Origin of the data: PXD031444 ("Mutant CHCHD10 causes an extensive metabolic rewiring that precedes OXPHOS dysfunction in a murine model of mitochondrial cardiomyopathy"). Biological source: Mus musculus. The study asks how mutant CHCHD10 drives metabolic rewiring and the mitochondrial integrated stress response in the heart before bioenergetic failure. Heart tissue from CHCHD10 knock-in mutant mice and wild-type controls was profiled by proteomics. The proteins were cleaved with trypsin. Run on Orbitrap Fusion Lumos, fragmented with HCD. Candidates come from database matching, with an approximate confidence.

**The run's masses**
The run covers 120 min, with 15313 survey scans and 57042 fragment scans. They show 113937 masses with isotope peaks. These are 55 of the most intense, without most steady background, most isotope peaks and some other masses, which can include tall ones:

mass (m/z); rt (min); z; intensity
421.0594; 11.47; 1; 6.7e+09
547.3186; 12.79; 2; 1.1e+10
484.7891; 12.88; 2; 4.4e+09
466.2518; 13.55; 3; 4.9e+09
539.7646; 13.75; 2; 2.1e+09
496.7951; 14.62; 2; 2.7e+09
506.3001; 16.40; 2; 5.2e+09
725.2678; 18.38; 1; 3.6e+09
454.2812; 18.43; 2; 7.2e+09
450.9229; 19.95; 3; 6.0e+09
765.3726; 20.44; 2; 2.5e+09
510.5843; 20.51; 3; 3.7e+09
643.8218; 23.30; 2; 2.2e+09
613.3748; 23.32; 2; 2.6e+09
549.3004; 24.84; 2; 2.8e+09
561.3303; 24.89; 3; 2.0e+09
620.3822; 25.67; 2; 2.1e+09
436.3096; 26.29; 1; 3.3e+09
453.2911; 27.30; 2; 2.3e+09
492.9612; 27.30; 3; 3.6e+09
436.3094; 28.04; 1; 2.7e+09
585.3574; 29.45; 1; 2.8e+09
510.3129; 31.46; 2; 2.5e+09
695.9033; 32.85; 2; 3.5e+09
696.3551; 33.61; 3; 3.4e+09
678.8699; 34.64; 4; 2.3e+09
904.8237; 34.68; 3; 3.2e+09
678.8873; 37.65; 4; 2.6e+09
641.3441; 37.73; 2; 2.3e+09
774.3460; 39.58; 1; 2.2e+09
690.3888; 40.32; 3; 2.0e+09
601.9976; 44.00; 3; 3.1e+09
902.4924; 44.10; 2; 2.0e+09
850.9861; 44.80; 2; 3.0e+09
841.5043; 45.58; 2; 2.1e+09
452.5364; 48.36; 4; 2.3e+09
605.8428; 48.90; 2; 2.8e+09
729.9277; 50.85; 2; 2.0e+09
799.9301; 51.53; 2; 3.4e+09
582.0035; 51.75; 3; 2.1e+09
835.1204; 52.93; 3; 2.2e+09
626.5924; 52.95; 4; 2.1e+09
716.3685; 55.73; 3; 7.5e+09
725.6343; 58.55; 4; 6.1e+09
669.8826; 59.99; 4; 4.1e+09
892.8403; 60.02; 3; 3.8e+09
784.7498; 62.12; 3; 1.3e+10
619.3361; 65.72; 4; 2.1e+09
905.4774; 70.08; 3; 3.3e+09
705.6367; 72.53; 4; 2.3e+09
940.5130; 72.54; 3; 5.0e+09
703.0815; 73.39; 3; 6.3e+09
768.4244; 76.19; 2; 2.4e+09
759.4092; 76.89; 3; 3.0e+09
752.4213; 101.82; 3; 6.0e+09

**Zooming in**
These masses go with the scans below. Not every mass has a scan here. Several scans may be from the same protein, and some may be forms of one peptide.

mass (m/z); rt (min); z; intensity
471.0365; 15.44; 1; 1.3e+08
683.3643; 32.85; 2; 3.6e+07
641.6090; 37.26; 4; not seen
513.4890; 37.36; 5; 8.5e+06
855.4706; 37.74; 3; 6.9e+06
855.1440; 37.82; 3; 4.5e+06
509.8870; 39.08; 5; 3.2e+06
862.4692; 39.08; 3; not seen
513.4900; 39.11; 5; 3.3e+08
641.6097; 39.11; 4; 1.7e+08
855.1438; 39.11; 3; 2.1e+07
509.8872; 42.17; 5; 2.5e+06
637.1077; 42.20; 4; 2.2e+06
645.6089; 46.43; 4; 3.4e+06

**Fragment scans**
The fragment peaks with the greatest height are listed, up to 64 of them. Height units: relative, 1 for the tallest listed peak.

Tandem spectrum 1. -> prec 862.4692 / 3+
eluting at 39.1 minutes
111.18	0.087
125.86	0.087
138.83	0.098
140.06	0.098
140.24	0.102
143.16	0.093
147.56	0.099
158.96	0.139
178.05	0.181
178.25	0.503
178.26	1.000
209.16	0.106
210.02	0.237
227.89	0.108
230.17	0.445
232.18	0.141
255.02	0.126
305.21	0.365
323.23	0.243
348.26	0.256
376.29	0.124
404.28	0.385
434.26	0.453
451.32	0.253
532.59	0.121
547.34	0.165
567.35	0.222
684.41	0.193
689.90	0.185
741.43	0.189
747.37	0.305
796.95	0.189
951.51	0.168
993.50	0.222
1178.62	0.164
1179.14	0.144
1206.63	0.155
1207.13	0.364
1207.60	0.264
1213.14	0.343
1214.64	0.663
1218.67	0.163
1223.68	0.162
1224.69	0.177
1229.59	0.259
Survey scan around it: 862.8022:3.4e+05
Assignments: 451.32 [y1 +K(tmtpro)], 689.90 [y7++], 796.95 [y9++ +VD], 951.51 [y12++ +GHD], 434.26 [b1 +(tmtpro)-E], 547.34 [b2 +I], 684.41 [b3 +H], 741.43 [b4 +G], 993.50 [b6 +HD], 1207.60 [b8 +VD], 305.21 [intact tag]
Sequence: (tmtpro)-EIHGHDVDGMDLGK(tmtpro)K(tmtpro), carrying a sodium ion in place of a proton (+21.982 Da) at an undetermined site, 0.90
From: Myozenin-2 (Myoz2, Q9JJW5)

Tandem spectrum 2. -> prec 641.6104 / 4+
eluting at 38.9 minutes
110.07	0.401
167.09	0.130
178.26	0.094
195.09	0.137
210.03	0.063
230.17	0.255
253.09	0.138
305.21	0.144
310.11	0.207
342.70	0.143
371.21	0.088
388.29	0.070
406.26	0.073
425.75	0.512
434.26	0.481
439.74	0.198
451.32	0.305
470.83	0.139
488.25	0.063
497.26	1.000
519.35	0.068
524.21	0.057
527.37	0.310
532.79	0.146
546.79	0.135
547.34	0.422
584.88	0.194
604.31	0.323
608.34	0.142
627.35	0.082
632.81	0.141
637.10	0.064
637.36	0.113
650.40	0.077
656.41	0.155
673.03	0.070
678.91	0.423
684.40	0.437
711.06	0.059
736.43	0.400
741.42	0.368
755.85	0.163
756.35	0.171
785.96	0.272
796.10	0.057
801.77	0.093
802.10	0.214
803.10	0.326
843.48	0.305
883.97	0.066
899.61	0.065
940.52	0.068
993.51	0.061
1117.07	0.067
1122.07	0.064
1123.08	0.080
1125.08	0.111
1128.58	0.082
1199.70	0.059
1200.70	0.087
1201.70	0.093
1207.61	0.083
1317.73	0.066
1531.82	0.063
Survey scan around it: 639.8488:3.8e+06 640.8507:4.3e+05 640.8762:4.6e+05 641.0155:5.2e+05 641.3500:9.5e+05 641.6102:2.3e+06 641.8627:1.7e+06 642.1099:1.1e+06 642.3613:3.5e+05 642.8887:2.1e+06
Against scan 1, the neutral mass is about 21.97 Da lighter. Recurring here: scan 1's b1, b2, b3, b4, b6, b8 and y1. Moved by the same mass, divided by the ion's charge: that scan's y7++ to 678.91, y9++ to 785.96, y12++ to 940.52.
Assignments: 451.32 [y1 +K(tmtpro)], 470.83 [y3++ +GK(tmtpro)], 527.37 [y4++ +L], 584.88 [y5++ +D], 650.40 [y6++ +M], 678.91 [y7++ +G], 736.43 [y8++ +D], 785.96 [y9++ +V], 843.48 [y10++ +D], 608.34 [y11+++ +H], 940.52 [y12++ +G], 627.35 [y12+++], 673.03 [y13+++ +H], 434.26 [b1 +(tmtpro)-E], 547.34 [b2 +I], 684.40 [b3 +H], 342.70 [b3++], 741.42 [b4 +G], 371.21 [b4++], 439.74 [b5++ +H], 993.51 [b6 +D], 497.26 [b6++], 546.79 [b7++ +V], 1207.61 [b8 +D], 604.31 [b8++], 632.81 [b9++ +G], 755.85 [b11++ +MD], 488.25 [b6-H2O++], 406.26 [a1], 519.35 [a2], 656.41 [a3], 637.10 [p-H2O++++], 637.36 [p-NH3++++], 167.09 [internal HG-CO], 195.09 [internal HG], 253.09 [internal HD], 310.11 [internal GHD], 110.07 [H immonium], 305.21 [intact tag], 756.35 [b11++ isotope]
Sequence: (tmtpro)-EIHGHDVDGMDLGK(tmtpro)K(tmtpro), 0.99
From: Myozenin-2 (Myoz2, Q9JJW5)

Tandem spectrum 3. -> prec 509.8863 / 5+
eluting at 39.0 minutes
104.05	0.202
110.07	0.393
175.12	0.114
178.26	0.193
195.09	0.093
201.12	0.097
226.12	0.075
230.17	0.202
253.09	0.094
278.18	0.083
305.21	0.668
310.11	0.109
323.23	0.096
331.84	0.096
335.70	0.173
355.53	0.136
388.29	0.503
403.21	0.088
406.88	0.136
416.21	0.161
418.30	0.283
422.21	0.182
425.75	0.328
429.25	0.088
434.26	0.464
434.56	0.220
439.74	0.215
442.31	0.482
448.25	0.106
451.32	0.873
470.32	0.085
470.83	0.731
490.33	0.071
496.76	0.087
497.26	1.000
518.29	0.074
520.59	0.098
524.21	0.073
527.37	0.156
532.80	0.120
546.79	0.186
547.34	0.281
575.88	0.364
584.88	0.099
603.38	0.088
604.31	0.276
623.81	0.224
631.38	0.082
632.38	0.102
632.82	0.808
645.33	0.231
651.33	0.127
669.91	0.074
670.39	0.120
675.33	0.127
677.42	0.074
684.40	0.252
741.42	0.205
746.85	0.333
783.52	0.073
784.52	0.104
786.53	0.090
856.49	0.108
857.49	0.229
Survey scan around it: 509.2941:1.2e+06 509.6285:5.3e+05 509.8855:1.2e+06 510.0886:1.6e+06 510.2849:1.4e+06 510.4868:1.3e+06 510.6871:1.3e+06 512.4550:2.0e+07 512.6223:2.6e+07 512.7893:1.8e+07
Compared with scan 2, the neutral mass is about 18.02 Da lighter. The peaks in common include scan 2's b5++, b6++, b7++, b8++, b9++, y1, y3++ and y4++. Shifted by that mass, divided by the ion's charge: that scan's b11++ to 746.85, y5++ to 575.88, y7++ to 669.91.
Assignments: 451.32 [y1 +K(tmtpro)], 442.31 [y2++ +K(tmtpro)], 470.83 [y3++ +G], 527.37 [y4++ +L], 575.88 [y5++ +D(-h2o)], 669.91 [y7++ +GM], 434.26 [b1 +(tmtpro)-E], 547.34 [b2 +I], 684.40 [b3 +H], 741.42 [b4 +G], 439.74 [b5++ +H], 497.26 [b6++ +D], 331.84 [b6+++], 546.79 [b7++ +V], 604.31 [b8++ +D], 403.21 [b8+++], 632.82 [b9++ +G], 422.21 [b9+++], 746.85 [b11++ +MD(-h2o)], 623.81 [b9-H2O++], 195.09 [internal HG], 253.09 [internal HD], 310.11 [internal GHD], 490.33 [internal GK(tmtpro)], 104.05 [M immonium], 110.07 [H immonium], 305.21 [intact tag]
Sequence: (tmtpro)-EIHGHDVDGMD(-h2o)LGK(tmtpro)K(tmtpro), 0.80
From: Myozenin-2 (Myoz2, Q9JJW5), if the peptide is right

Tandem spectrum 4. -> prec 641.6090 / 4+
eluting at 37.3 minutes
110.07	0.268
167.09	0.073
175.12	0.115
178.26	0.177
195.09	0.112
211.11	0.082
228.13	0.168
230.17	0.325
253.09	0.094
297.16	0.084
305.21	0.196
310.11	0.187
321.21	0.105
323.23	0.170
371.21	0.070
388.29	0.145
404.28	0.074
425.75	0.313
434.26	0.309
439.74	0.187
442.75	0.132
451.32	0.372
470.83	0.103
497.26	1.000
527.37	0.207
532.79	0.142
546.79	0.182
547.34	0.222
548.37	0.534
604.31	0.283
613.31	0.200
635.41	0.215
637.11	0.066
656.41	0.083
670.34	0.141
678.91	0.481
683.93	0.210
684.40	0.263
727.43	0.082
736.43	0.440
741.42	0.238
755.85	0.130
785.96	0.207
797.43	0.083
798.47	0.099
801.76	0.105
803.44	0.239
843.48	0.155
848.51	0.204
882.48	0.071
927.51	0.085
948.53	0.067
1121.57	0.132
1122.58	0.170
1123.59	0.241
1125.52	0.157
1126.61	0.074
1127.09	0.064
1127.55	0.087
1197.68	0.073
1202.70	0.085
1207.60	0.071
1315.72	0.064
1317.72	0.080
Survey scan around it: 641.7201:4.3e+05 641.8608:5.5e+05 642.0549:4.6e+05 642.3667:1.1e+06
Same precursor as scan 2, but 2 min earlier. Recurring here: that scan's b11++, y1, y3++, y4++, y7++, y8++, y9++ and y10++.
Assignments: 451.32 [y1 +K(tmtpro)], 470.83 [y3++ +GK(tmtpro)], 527.37 [y4++ +L], 678.91 [y7++ +GMD], 736.43 [y8++ +D], 785.96 [y9++ +V], 843.48 [y10++ +D], 434.26 [b1 +(tmtpro)-E], 547.34 [b2 +I], 684.40 [b3 +H], 741.42 [b4 +G], 371.21 [b4++], 439.74 [b5++ +H], 497.26 [b6++ +D], 546.79 [b7++ +V], 1207.60 [b8 +D], 604.31 [b8++], 755.85 [b11++ +GMD], 656.41 [a3], 637.11 [p-H2O++++], 167.09 [internal HG-CO], 195.09 [internal HG], 253.09 [internal HD], 310.11 [internal GHD], 110.07 [H immonium], 305.21 [intact tag]
Sequence: (tmtpro)-EIHGHDVDGMDLGK(tmtpro)K(tmtpro), 0.99
From: Myozenin-2 (Myoz2, Q9JJW5)

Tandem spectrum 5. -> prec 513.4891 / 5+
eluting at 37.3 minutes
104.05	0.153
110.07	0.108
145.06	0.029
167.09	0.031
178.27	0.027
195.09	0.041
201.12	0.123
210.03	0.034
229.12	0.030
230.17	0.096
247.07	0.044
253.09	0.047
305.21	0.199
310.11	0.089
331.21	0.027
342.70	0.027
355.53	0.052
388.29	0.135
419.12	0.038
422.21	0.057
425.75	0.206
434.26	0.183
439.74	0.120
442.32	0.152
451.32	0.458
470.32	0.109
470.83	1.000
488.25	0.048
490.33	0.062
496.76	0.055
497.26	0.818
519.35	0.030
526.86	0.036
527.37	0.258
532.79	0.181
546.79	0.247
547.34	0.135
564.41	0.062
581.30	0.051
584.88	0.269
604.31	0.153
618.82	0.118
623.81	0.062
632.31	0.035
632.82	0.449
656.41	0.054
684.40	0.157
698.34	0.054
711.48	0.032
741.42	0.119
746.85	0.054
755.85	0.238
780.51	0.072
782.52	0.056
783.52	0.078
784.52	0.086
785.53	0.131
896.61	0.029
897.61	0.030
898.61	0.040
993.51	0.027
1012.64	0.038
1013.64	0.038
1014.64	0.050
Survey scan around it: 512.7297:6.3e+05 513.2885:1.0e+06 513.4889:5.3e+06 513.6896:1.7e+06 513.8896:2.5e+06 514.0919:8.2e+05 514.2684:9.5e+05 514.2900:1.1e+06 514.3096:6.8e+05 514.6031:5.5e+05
The same neutral mass as scan 4, at another charge and at about the same time. Recurring here: scan 4's b5++, b6++, b7++, b8++, b11++, y1, y3++ and y4++.
Assignments: 451.32 [y1 +K(tmtpro)], 442.32 [y2++ +K(tmtpro)], 470.83 [y3++ +G], 527.37 [y4++ +L], 584.88 [y5++ +D], 434.26 [b1 +(tmtpro)-E], 547.34 [b2 +I], 684.40 [b3 +H], 342.70 [b3++], 741.42 [b4 +G], 439.74 [b5++ +H], 993.51 [b6 +D], 497.26 [b6++], 546.79 [b7++ +V], 604.31 [b8++ +D], 632.82 [b9++ +G], 422.21 [b9+++], 698.34 [b10++ +M], 755.85 [b11++ +D], 488.25 [b6-H2O++], 623.81 [b9-H2O++], 746.85 [b11-H2O++], 519.35 [a2], 656.41 [a3], 167.09 [internal HG-CO], 195.09 [internal HG], 201.12 [internal DL-CO], 229.12 [internal DL], 247.07 [internal MD], 253.09 [internal HD], 310.11 [internal GHD], 419.12 [internal DGMD], 490.33 [internal GK(tmtpro)], 104.05 [M immonium], 110.07 [H immonium], 305.21 [intact tag]
Sequence: (tmtpro)-EIHGHDVDGMDLGK(tmtpro)K(tmtpro), 0.99
From: Myozenin-2 (Myoz2, Q9JJW5)

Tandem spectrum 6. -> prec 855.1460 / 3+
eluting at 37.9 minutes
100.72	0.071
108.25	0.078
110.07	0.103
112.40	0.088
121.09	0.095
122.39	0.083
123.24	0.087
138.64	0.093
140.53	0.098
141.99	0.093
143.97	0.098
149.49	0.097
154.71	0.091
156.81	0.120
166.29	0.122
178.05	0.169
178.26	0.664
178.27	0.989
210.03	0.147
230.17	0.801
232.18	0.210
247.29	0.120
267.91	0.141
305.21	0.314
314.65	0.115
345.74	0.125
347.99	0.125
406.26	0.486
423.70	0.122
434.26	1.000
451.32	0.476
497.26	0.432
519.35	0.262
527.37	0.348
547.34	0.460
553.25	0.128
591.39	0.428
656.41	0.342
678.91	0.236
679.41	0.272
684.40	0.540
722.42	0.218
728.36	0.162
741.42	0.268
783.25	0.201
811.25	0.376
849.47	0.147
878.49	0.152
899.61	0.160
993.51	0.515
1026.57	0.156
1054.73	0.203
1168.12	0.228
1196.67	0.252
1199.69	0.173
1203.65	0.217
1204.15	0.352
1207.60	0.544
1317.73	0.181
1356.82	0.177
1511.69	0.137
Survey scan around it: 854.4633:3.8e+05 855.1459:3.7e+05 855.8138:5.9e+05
Same neutral mass as scan 2, at another charge. Recurring here: that scan's b3, b4, b6, b6++, b8, y1, y4++ and y7++.
Assignments: 451.32 [y1 +K(tmtpro)], 527.37 [y4++ +LGK(tmtpro)], 1356.82 [y7 +GMD], 678.91 [y7++], 434.26 [b1 +(tmtpro)-E], 547.34 [b2 +I], 684.40 [b3 +H], 741.42 [b4 +G], 878.49 [b5 +H], 993.51 [b6 +D], 497.26 [b6++], 1207.60 [b8 +VD], 406.26 [a1], 519.35 [a2], 656.41 [a3], 849.47 [p-NH3+++], 110.07 [H immonium], 305.21 [intact tag], 679.41 [y7++ isotope]
Sequence: (tmtpro)-EIHGHDVDGMDLGK(tmtpro)K(tmtpro), 0.99
From: Myozenin-2 (Myoz2, Q9JJW5)

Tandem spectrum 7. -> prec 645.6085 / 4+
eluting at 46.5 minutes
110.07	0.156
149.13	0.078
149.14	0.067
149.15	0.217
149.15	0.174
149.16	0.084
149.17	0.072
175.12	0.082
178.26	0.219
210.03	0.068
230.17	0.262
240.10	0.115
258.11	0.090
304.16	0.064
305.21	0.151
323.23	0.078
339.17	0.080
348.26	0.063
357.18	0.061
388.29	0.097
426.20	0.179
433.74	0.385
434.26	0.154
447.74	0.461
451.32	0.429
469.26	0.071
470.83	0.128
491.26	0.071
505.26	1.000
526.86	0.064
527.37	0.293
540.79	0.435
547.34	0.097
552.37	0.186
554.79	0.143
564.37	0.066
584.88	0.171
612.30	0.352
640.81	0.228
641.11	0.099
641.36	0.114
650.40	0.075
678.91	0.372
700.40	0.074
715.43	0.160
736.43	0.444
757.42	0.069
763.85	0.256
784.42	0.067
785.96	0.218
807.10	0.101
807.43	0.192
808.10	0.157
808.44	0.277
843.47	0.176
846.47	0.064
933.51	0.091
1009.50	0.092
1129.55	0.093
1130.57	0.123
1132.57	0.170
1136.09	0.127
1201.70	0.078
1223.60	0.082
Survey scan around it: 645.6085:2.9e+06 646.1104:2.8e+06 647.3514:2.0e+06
Compared with scan 6, this peptide measures about 15.99 Da heavier. Recurring here: scan 6's b1, b2, y1, y4++ and y7++. Moved by the same mass, divided by the ion's charge: scan 6's b3 to 700.40, b4 to 757.42, b6 to 1009.50, b6++ to 505.26, b8 to 1223.60.
Assignments: 451.32 [y1 +K(tmtpro)], 470.83 [y3++ +GK(tmtpro)], 527.37 [y4++ +L], 584.88 [y5++ +D], 650.40 [y6++ +M], 678.91 [y7++ +G], 736.43 [y8++ +D], 785.96 [y9++ +V], 843.47 [y10++ +D], 434.26 [b1 +(tmtpro)-E], 547.34 [b2 +I], 700.40 [b3 +H(ox)], 757.42 [b4 +G], 447.74 [b5++ +H], 1009.50 [b6 +D], 505.26 [b6++], 554.79 [b7++ +V], 1223.60 [b8 +D], 612.30 [b8++], 640.81 [b9++ +G], 763.85 [b11++ +MD], 641.11 [p-H2O++++], 110.07 [H immonium], 305.21 [intact tag], 641.36 [p-H2O++++ isotope]
Sequence: (tmtpro)-EIH(ox)GHDVDGMDLGK(tmtpro)K(tmtpro), 0.98
From: Myozenin-2 (Myoz2, Q9JJW5)

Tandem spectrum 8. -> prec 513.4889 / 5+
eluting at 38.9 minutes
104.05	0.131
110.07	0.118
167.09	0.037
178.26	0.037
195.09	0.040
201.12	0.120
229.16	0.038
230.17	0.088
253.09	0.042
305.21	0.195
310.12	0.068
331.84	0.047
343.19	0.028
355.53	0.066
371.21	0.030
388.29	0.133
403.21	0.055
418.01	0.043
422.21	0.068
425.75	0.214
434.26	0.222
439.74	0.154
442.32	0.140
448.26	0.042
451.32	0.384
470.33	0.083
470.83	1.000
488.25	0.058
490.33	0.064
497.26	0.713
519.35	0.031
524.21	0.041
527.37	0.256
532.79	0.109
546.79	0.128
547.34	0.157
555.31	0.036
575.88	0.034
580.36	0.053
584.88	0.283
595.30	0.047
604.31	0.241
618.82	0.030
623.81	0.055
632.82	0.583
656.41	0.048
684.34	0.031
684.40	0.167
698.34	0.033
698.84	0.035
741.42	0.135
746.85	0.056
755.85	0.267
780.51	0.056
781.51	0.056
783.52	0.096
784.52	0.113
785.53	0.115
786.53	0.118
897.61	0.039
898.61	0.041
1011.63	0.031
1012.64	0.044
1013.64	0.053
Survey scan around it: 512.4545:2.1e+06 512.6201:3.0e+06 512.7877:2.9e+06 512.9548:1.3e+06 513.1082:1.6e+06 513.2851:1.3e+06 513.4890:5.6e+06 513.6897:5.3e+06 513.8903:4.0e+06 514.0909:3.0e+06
The same precursor as scan 5, but 2 min later. Shared peaks include that scan's b9+++, b10++, b11++, y1, y2++, y3++, y4++ and y5++.
Assignments: 451.32 [y1 +K(tmtpro)], 442.32 [y2++ +K(tmtpro)], 470.83 [y3++ +G], 527.37 [y4++ +L], 584.88 [y5++ +D], 434.26 [b1 +(tmtpro)-E], 547.34 [b2 +I], 684.40 [b3 +H], 741.42 [b4 +G], 371.21 [b4++], 439.74 [b5++ +H], 497.26 [b6++ +D], 331.84 [b6+++], 546.79 [b7++ +V], 604.31 [b8++ +D], 403.21 [b8+++], 632.82 [b9++ +G], 422.21 [b9+++], 698.34 [b10++ +M], 755.85 [b11++ +D], 575.88 [y5-H2O++], 488.25 [b6-H2O++], 595.30 [b8-H2O++], 623.81 [b9-H2O++], 746.85 [b11-H2O++], 519.35 [a2], 656.41 [a3], 167.09 [internal HG-CO], 195.09 [internal HG], 253.09 [internal HD], 310.12 [internal GHD], 490.33 [internal GK(tmtpro)], 104.05 [M immonium], 110.07 [H immonium], 305.21 [intact tag], 698.84 [b10++ isotope]
Sequence: (tmtpro)-EIHGHDVDGMDLGK(tmtpro)K(tmtpro), 0.99
From: Myozenin-2 (Myoz2, Q9JJW5)

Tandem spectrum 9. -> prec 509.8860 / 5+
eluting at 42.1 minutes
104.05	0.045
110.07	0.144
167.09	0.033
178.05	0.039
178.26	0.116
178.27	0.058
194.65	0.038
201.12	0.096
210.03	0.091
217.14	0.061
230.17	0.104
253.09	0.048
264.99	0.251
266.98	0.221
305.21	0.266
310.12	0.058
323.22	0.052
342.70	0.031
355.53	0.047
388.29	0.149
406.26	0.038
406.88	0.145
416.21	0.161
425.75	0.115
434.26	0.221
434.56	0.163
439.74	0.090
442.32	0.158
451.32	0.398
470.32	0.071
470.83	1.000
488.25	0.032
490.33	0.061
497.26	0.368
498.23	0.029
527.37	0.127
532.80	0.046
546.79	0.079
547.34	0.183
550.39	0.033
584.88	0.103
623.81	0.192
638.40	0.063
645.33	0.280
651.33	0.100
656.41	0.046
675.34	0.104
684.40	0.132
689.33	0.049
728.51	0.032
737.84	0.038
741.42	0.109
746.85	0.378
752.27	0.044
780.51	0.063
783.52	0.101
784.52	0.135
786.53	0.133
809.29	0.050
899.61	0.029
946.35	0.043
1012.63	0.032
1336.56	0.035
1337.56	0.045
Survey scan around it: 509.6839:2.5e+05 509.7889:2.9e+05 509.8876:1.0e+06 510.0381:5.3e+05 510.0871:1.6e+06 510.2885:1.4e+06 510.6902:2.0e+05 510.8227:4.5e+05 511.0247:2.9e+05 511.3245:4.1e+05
Compared with scan 4, this peptide measures about 18.01 Da lighter. Shared peaks include scan 4's b3, b4, b5++, b6++, b7++, y1, y3++ and y4++. Shifted by that mass, divided by the ion's charge: scan 4's b11++ to 746.85.
Assignments: 451.32 [y1 +K(tmtpro)], 442.32 [y2++ +K(tmtpro)], 470.83 [y3++ +G], 527.37 [y4++ +L], 584.88 [y5++ +D], 434.26 [b1 +(tmtpro)-E], 547.34 [b2 +I], 684.40 [b3 +H], 342.70 [b3++], 741.42 [b4 +G], 439.74 [b5++ +H], 497.26 [b6++ +D], 546.79 [b7++ +V], 623.81 [b9++ +D(-h2o)G], 416.21 [b9+++], 689.33 [b10++ +M], 746.85 [b11++ +D], 498.23 [b11+++], 488.25 [b6-H2O++], 737.84 [b11-H2O++], 406.26 [a1], 656.41 [a3], 253.09 [internal HD], 310.12 [internal GHD], 490.33 [internal GK(tmtpro)], 104.05 [M immonium], 110.07 [H immonium], 305.21 [intact tag]
Sequence: (tmtpro)-EIHGHDVD(-h2o)GMDLGK(tmtpro)K(tmtpro), 0.85
From: Myozenin-2 (Myoz2, Q9JJW5)

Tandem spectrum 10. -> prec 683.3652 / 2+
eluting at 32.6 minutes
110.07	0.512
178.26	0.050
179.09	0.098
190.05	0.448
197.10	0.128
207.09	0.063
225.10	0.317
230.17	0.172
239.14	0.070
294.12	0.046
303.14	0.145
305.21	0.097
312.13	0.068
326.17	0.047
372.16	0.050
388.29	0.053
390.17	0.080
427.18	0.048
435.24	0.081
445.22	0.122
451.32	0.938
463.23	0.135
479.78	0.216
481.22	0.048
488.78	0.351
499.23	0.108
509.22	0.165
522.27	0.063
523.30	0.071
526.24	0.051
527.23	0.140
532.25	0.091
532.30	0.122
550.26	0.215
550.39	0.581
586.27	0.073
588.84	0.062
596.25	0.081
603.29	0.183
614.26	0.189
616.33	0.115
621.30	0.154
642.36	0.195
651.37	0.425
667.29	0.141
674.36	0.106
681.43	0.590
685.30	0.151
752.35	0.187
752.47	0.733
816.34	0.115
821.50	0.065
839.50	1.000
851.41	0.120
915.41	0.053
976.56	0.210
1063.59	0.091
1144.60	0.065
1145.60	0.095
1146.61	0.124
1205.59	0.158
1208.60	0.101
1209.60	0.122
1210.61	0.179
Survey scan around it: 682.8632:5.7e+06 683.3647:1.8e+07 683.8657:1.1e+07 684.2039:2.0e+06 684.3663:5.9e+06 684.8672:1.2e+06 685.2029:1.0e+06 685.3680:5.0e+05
Assignments: 451.32 [y1 +K(tmtpro)], 550.39 [y2 +V], 681.43 [y3 +M], 752.47 [y4 +A], 839.50 [y5 +S], 976.56 [y6 +H], 488.78 [y6++], 1063.59 [y7 +S], 532.30 [y7++], 588.84 [y8++ +L], 190.05 [b1 +(ac)-M(ox)], 303.14 [b2 +L], 390.17 [b3 +S], 527.23 [b4 +H], 614.26 [b5 +S], 685.30 [b6 +A], 816.34 [b7 +M], 915.41 [b8 +V], 479.78 [y6-H2O++], 523.30 [y7-H2O++], 239.14 [b2-CH4SO], 326.17 [b3-CH4SO], 372.16 [b3-H2O], 463.23 [b4-CH4SO], 509.22 [b4-H2O], 550.26 [b5-CH4SO], 596.25 [b5-H2O], 621.30 [b6-CH4SO], 667.29 [b6-H2O], 851.41 [b8-CH4SO], 499.23 [a4], 586.27 [a5], 651.37 [p-CH4SO++], 674.36 [p-H2O++], 197.10 [internal SH-CO], 207.09 [internal SH-H2O], 225.10 [internal SH], 294.12 [internal SHS-H2O], 312.13 [internal SHS], 427.18 [internal HSAM], 110.07 [H immonium], 305.21 [intact tag]
Sequence: (ac)-M(ox)LSHSAMVK(tmtpro), 0.99
From: Myozenin-2 (Myoz2, Q9JJW5)

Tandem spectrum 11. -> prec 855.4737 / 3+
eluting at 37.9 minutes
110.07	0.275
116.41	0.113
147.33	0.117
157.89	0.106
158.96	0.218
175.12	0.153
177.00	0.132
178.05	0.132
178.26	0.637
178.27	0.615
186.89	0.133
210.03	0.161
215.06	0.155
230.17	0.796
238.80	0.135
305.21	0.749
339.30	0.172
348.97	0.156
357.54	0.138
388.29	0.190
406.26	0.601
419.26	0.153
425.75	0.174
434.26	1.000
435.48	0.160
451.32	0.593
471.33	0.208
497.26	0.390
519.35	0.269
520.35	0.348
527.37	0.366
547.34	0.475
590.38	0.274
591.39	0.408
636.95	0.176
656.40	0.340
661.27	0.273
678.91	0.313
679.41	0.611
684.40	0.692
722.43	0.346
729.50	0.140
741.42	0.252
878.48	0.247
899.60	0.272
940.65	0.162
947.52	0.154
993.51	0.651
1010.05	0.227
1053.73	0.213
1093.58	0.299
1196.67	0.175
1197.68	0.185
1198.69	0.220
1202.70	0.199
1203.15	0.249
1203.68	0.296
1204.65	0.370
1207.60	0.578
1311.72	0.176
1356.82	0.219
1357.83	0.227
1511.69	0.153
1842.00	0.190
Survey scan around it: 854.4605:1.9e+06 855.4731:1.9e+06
Assignments: 451.32 [y1 +K(tmtpro)], 940.65 [y3 +GK(tmtpro)], 1053.73 [y4 +L], 527.37 [y4++], 1356.82 [y7 +GMD], 678.91 [y7++], 434.26 [b1 +(tmtpro)-E], 547.34 [b2 +I], 684.40 [b3 +H], 741.42 [b4 +G], 878.48 [b5 +H], 993.51 [b6 +D], 497.26 [b6++], 1207.60 [b8 +VD], 406.26 [a1], 519.35 [a2], 656.40 [a3], 110.07 [H immonium], 305.21 [intact tag], 520.35 [a2 isotope], 679.41 [y7++ isotope], 1357.83 [y7 isotope]
Sequence: (tmtpro)-EIHGHDVDGMDLGK(tmtpro)K(tmtpro) at M+1, 0.90
From: Myozenin-2 (Myoz2, Q9JJW5)

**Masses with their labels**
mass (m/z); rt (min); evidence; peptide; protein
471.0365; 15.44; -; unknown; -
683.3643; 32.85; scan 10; (ac)-M(ox)LSHSAMVK(tmtpro); Myoz2
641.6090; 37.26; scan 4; (tmtpro)-EIHGHDVDGMDLGK(tmtpro)K(tmtpro); Myoz2
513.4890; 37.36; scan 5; (tmtpro)-EIHGHDVDGMDLGK(tmtpro)K(tmtpro); Myoz2
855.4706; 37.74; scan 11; (tmtpro)-EIHGHDVDGMDLGK(tmtpro)K(tmtpro) at M+1; Myoz2
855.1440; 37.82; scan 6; (tmtpro)-EIHGHDVDGMDLGK(tmtpro)K(tmtpro); Myoz2
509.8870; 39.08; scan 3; (tmtpro)-EIHGHDVDGMD(-h2o)LGK(tmtpro)K(tmtpro) (uncertain); Myoz2, if the peptide is right
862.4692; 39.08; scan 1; (tmtpro)-EIHGHDVDGMDLGK(tmtpro)K(tmtpro) with a sodium ion in place of a proton (+21.982 Da); the site is not settled; Myoz2
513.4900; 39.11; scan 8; (tmtpro)-EIHGHDVDGMDLGK(tmtpro)K(tmtpro); Myoz2
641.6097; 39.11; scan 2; (tmtpro)-EIHGHDVDGMDLGK(tmtpro)K(tmtpro); Myoz2
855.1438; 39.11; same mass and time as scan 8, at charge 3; (tmtpro)-EIHGHDVDGMDLGK(tmtpro)K(tmtpro); Myoz2
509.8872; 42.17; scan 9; (tmtpro)-EIHGHDVD(-h2o)GMDLGK(tmtpro)K(tmtpro); Myoz2
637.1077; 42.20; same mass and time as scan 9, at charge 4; (tmtpro)-EIHGHDVD(-h2o)GMDLGK(tmtpro)K(tmtpro); Myoz2
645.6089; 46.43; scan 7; (tmtpro)-EIH(ox)GHDVDGMDLGK(tmtpro)K(tmtpro); Myoz2

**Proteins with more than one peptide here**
- Scans 1, 2, 4, 5, 6, 7, 8, 9, 10 and 11: 2 peptides of Myozenin-2 (Myoz2, Q9JJW5). These scans cover residues 1-9 and 21-35 of its 264 residues. Scan 3 may belong here too.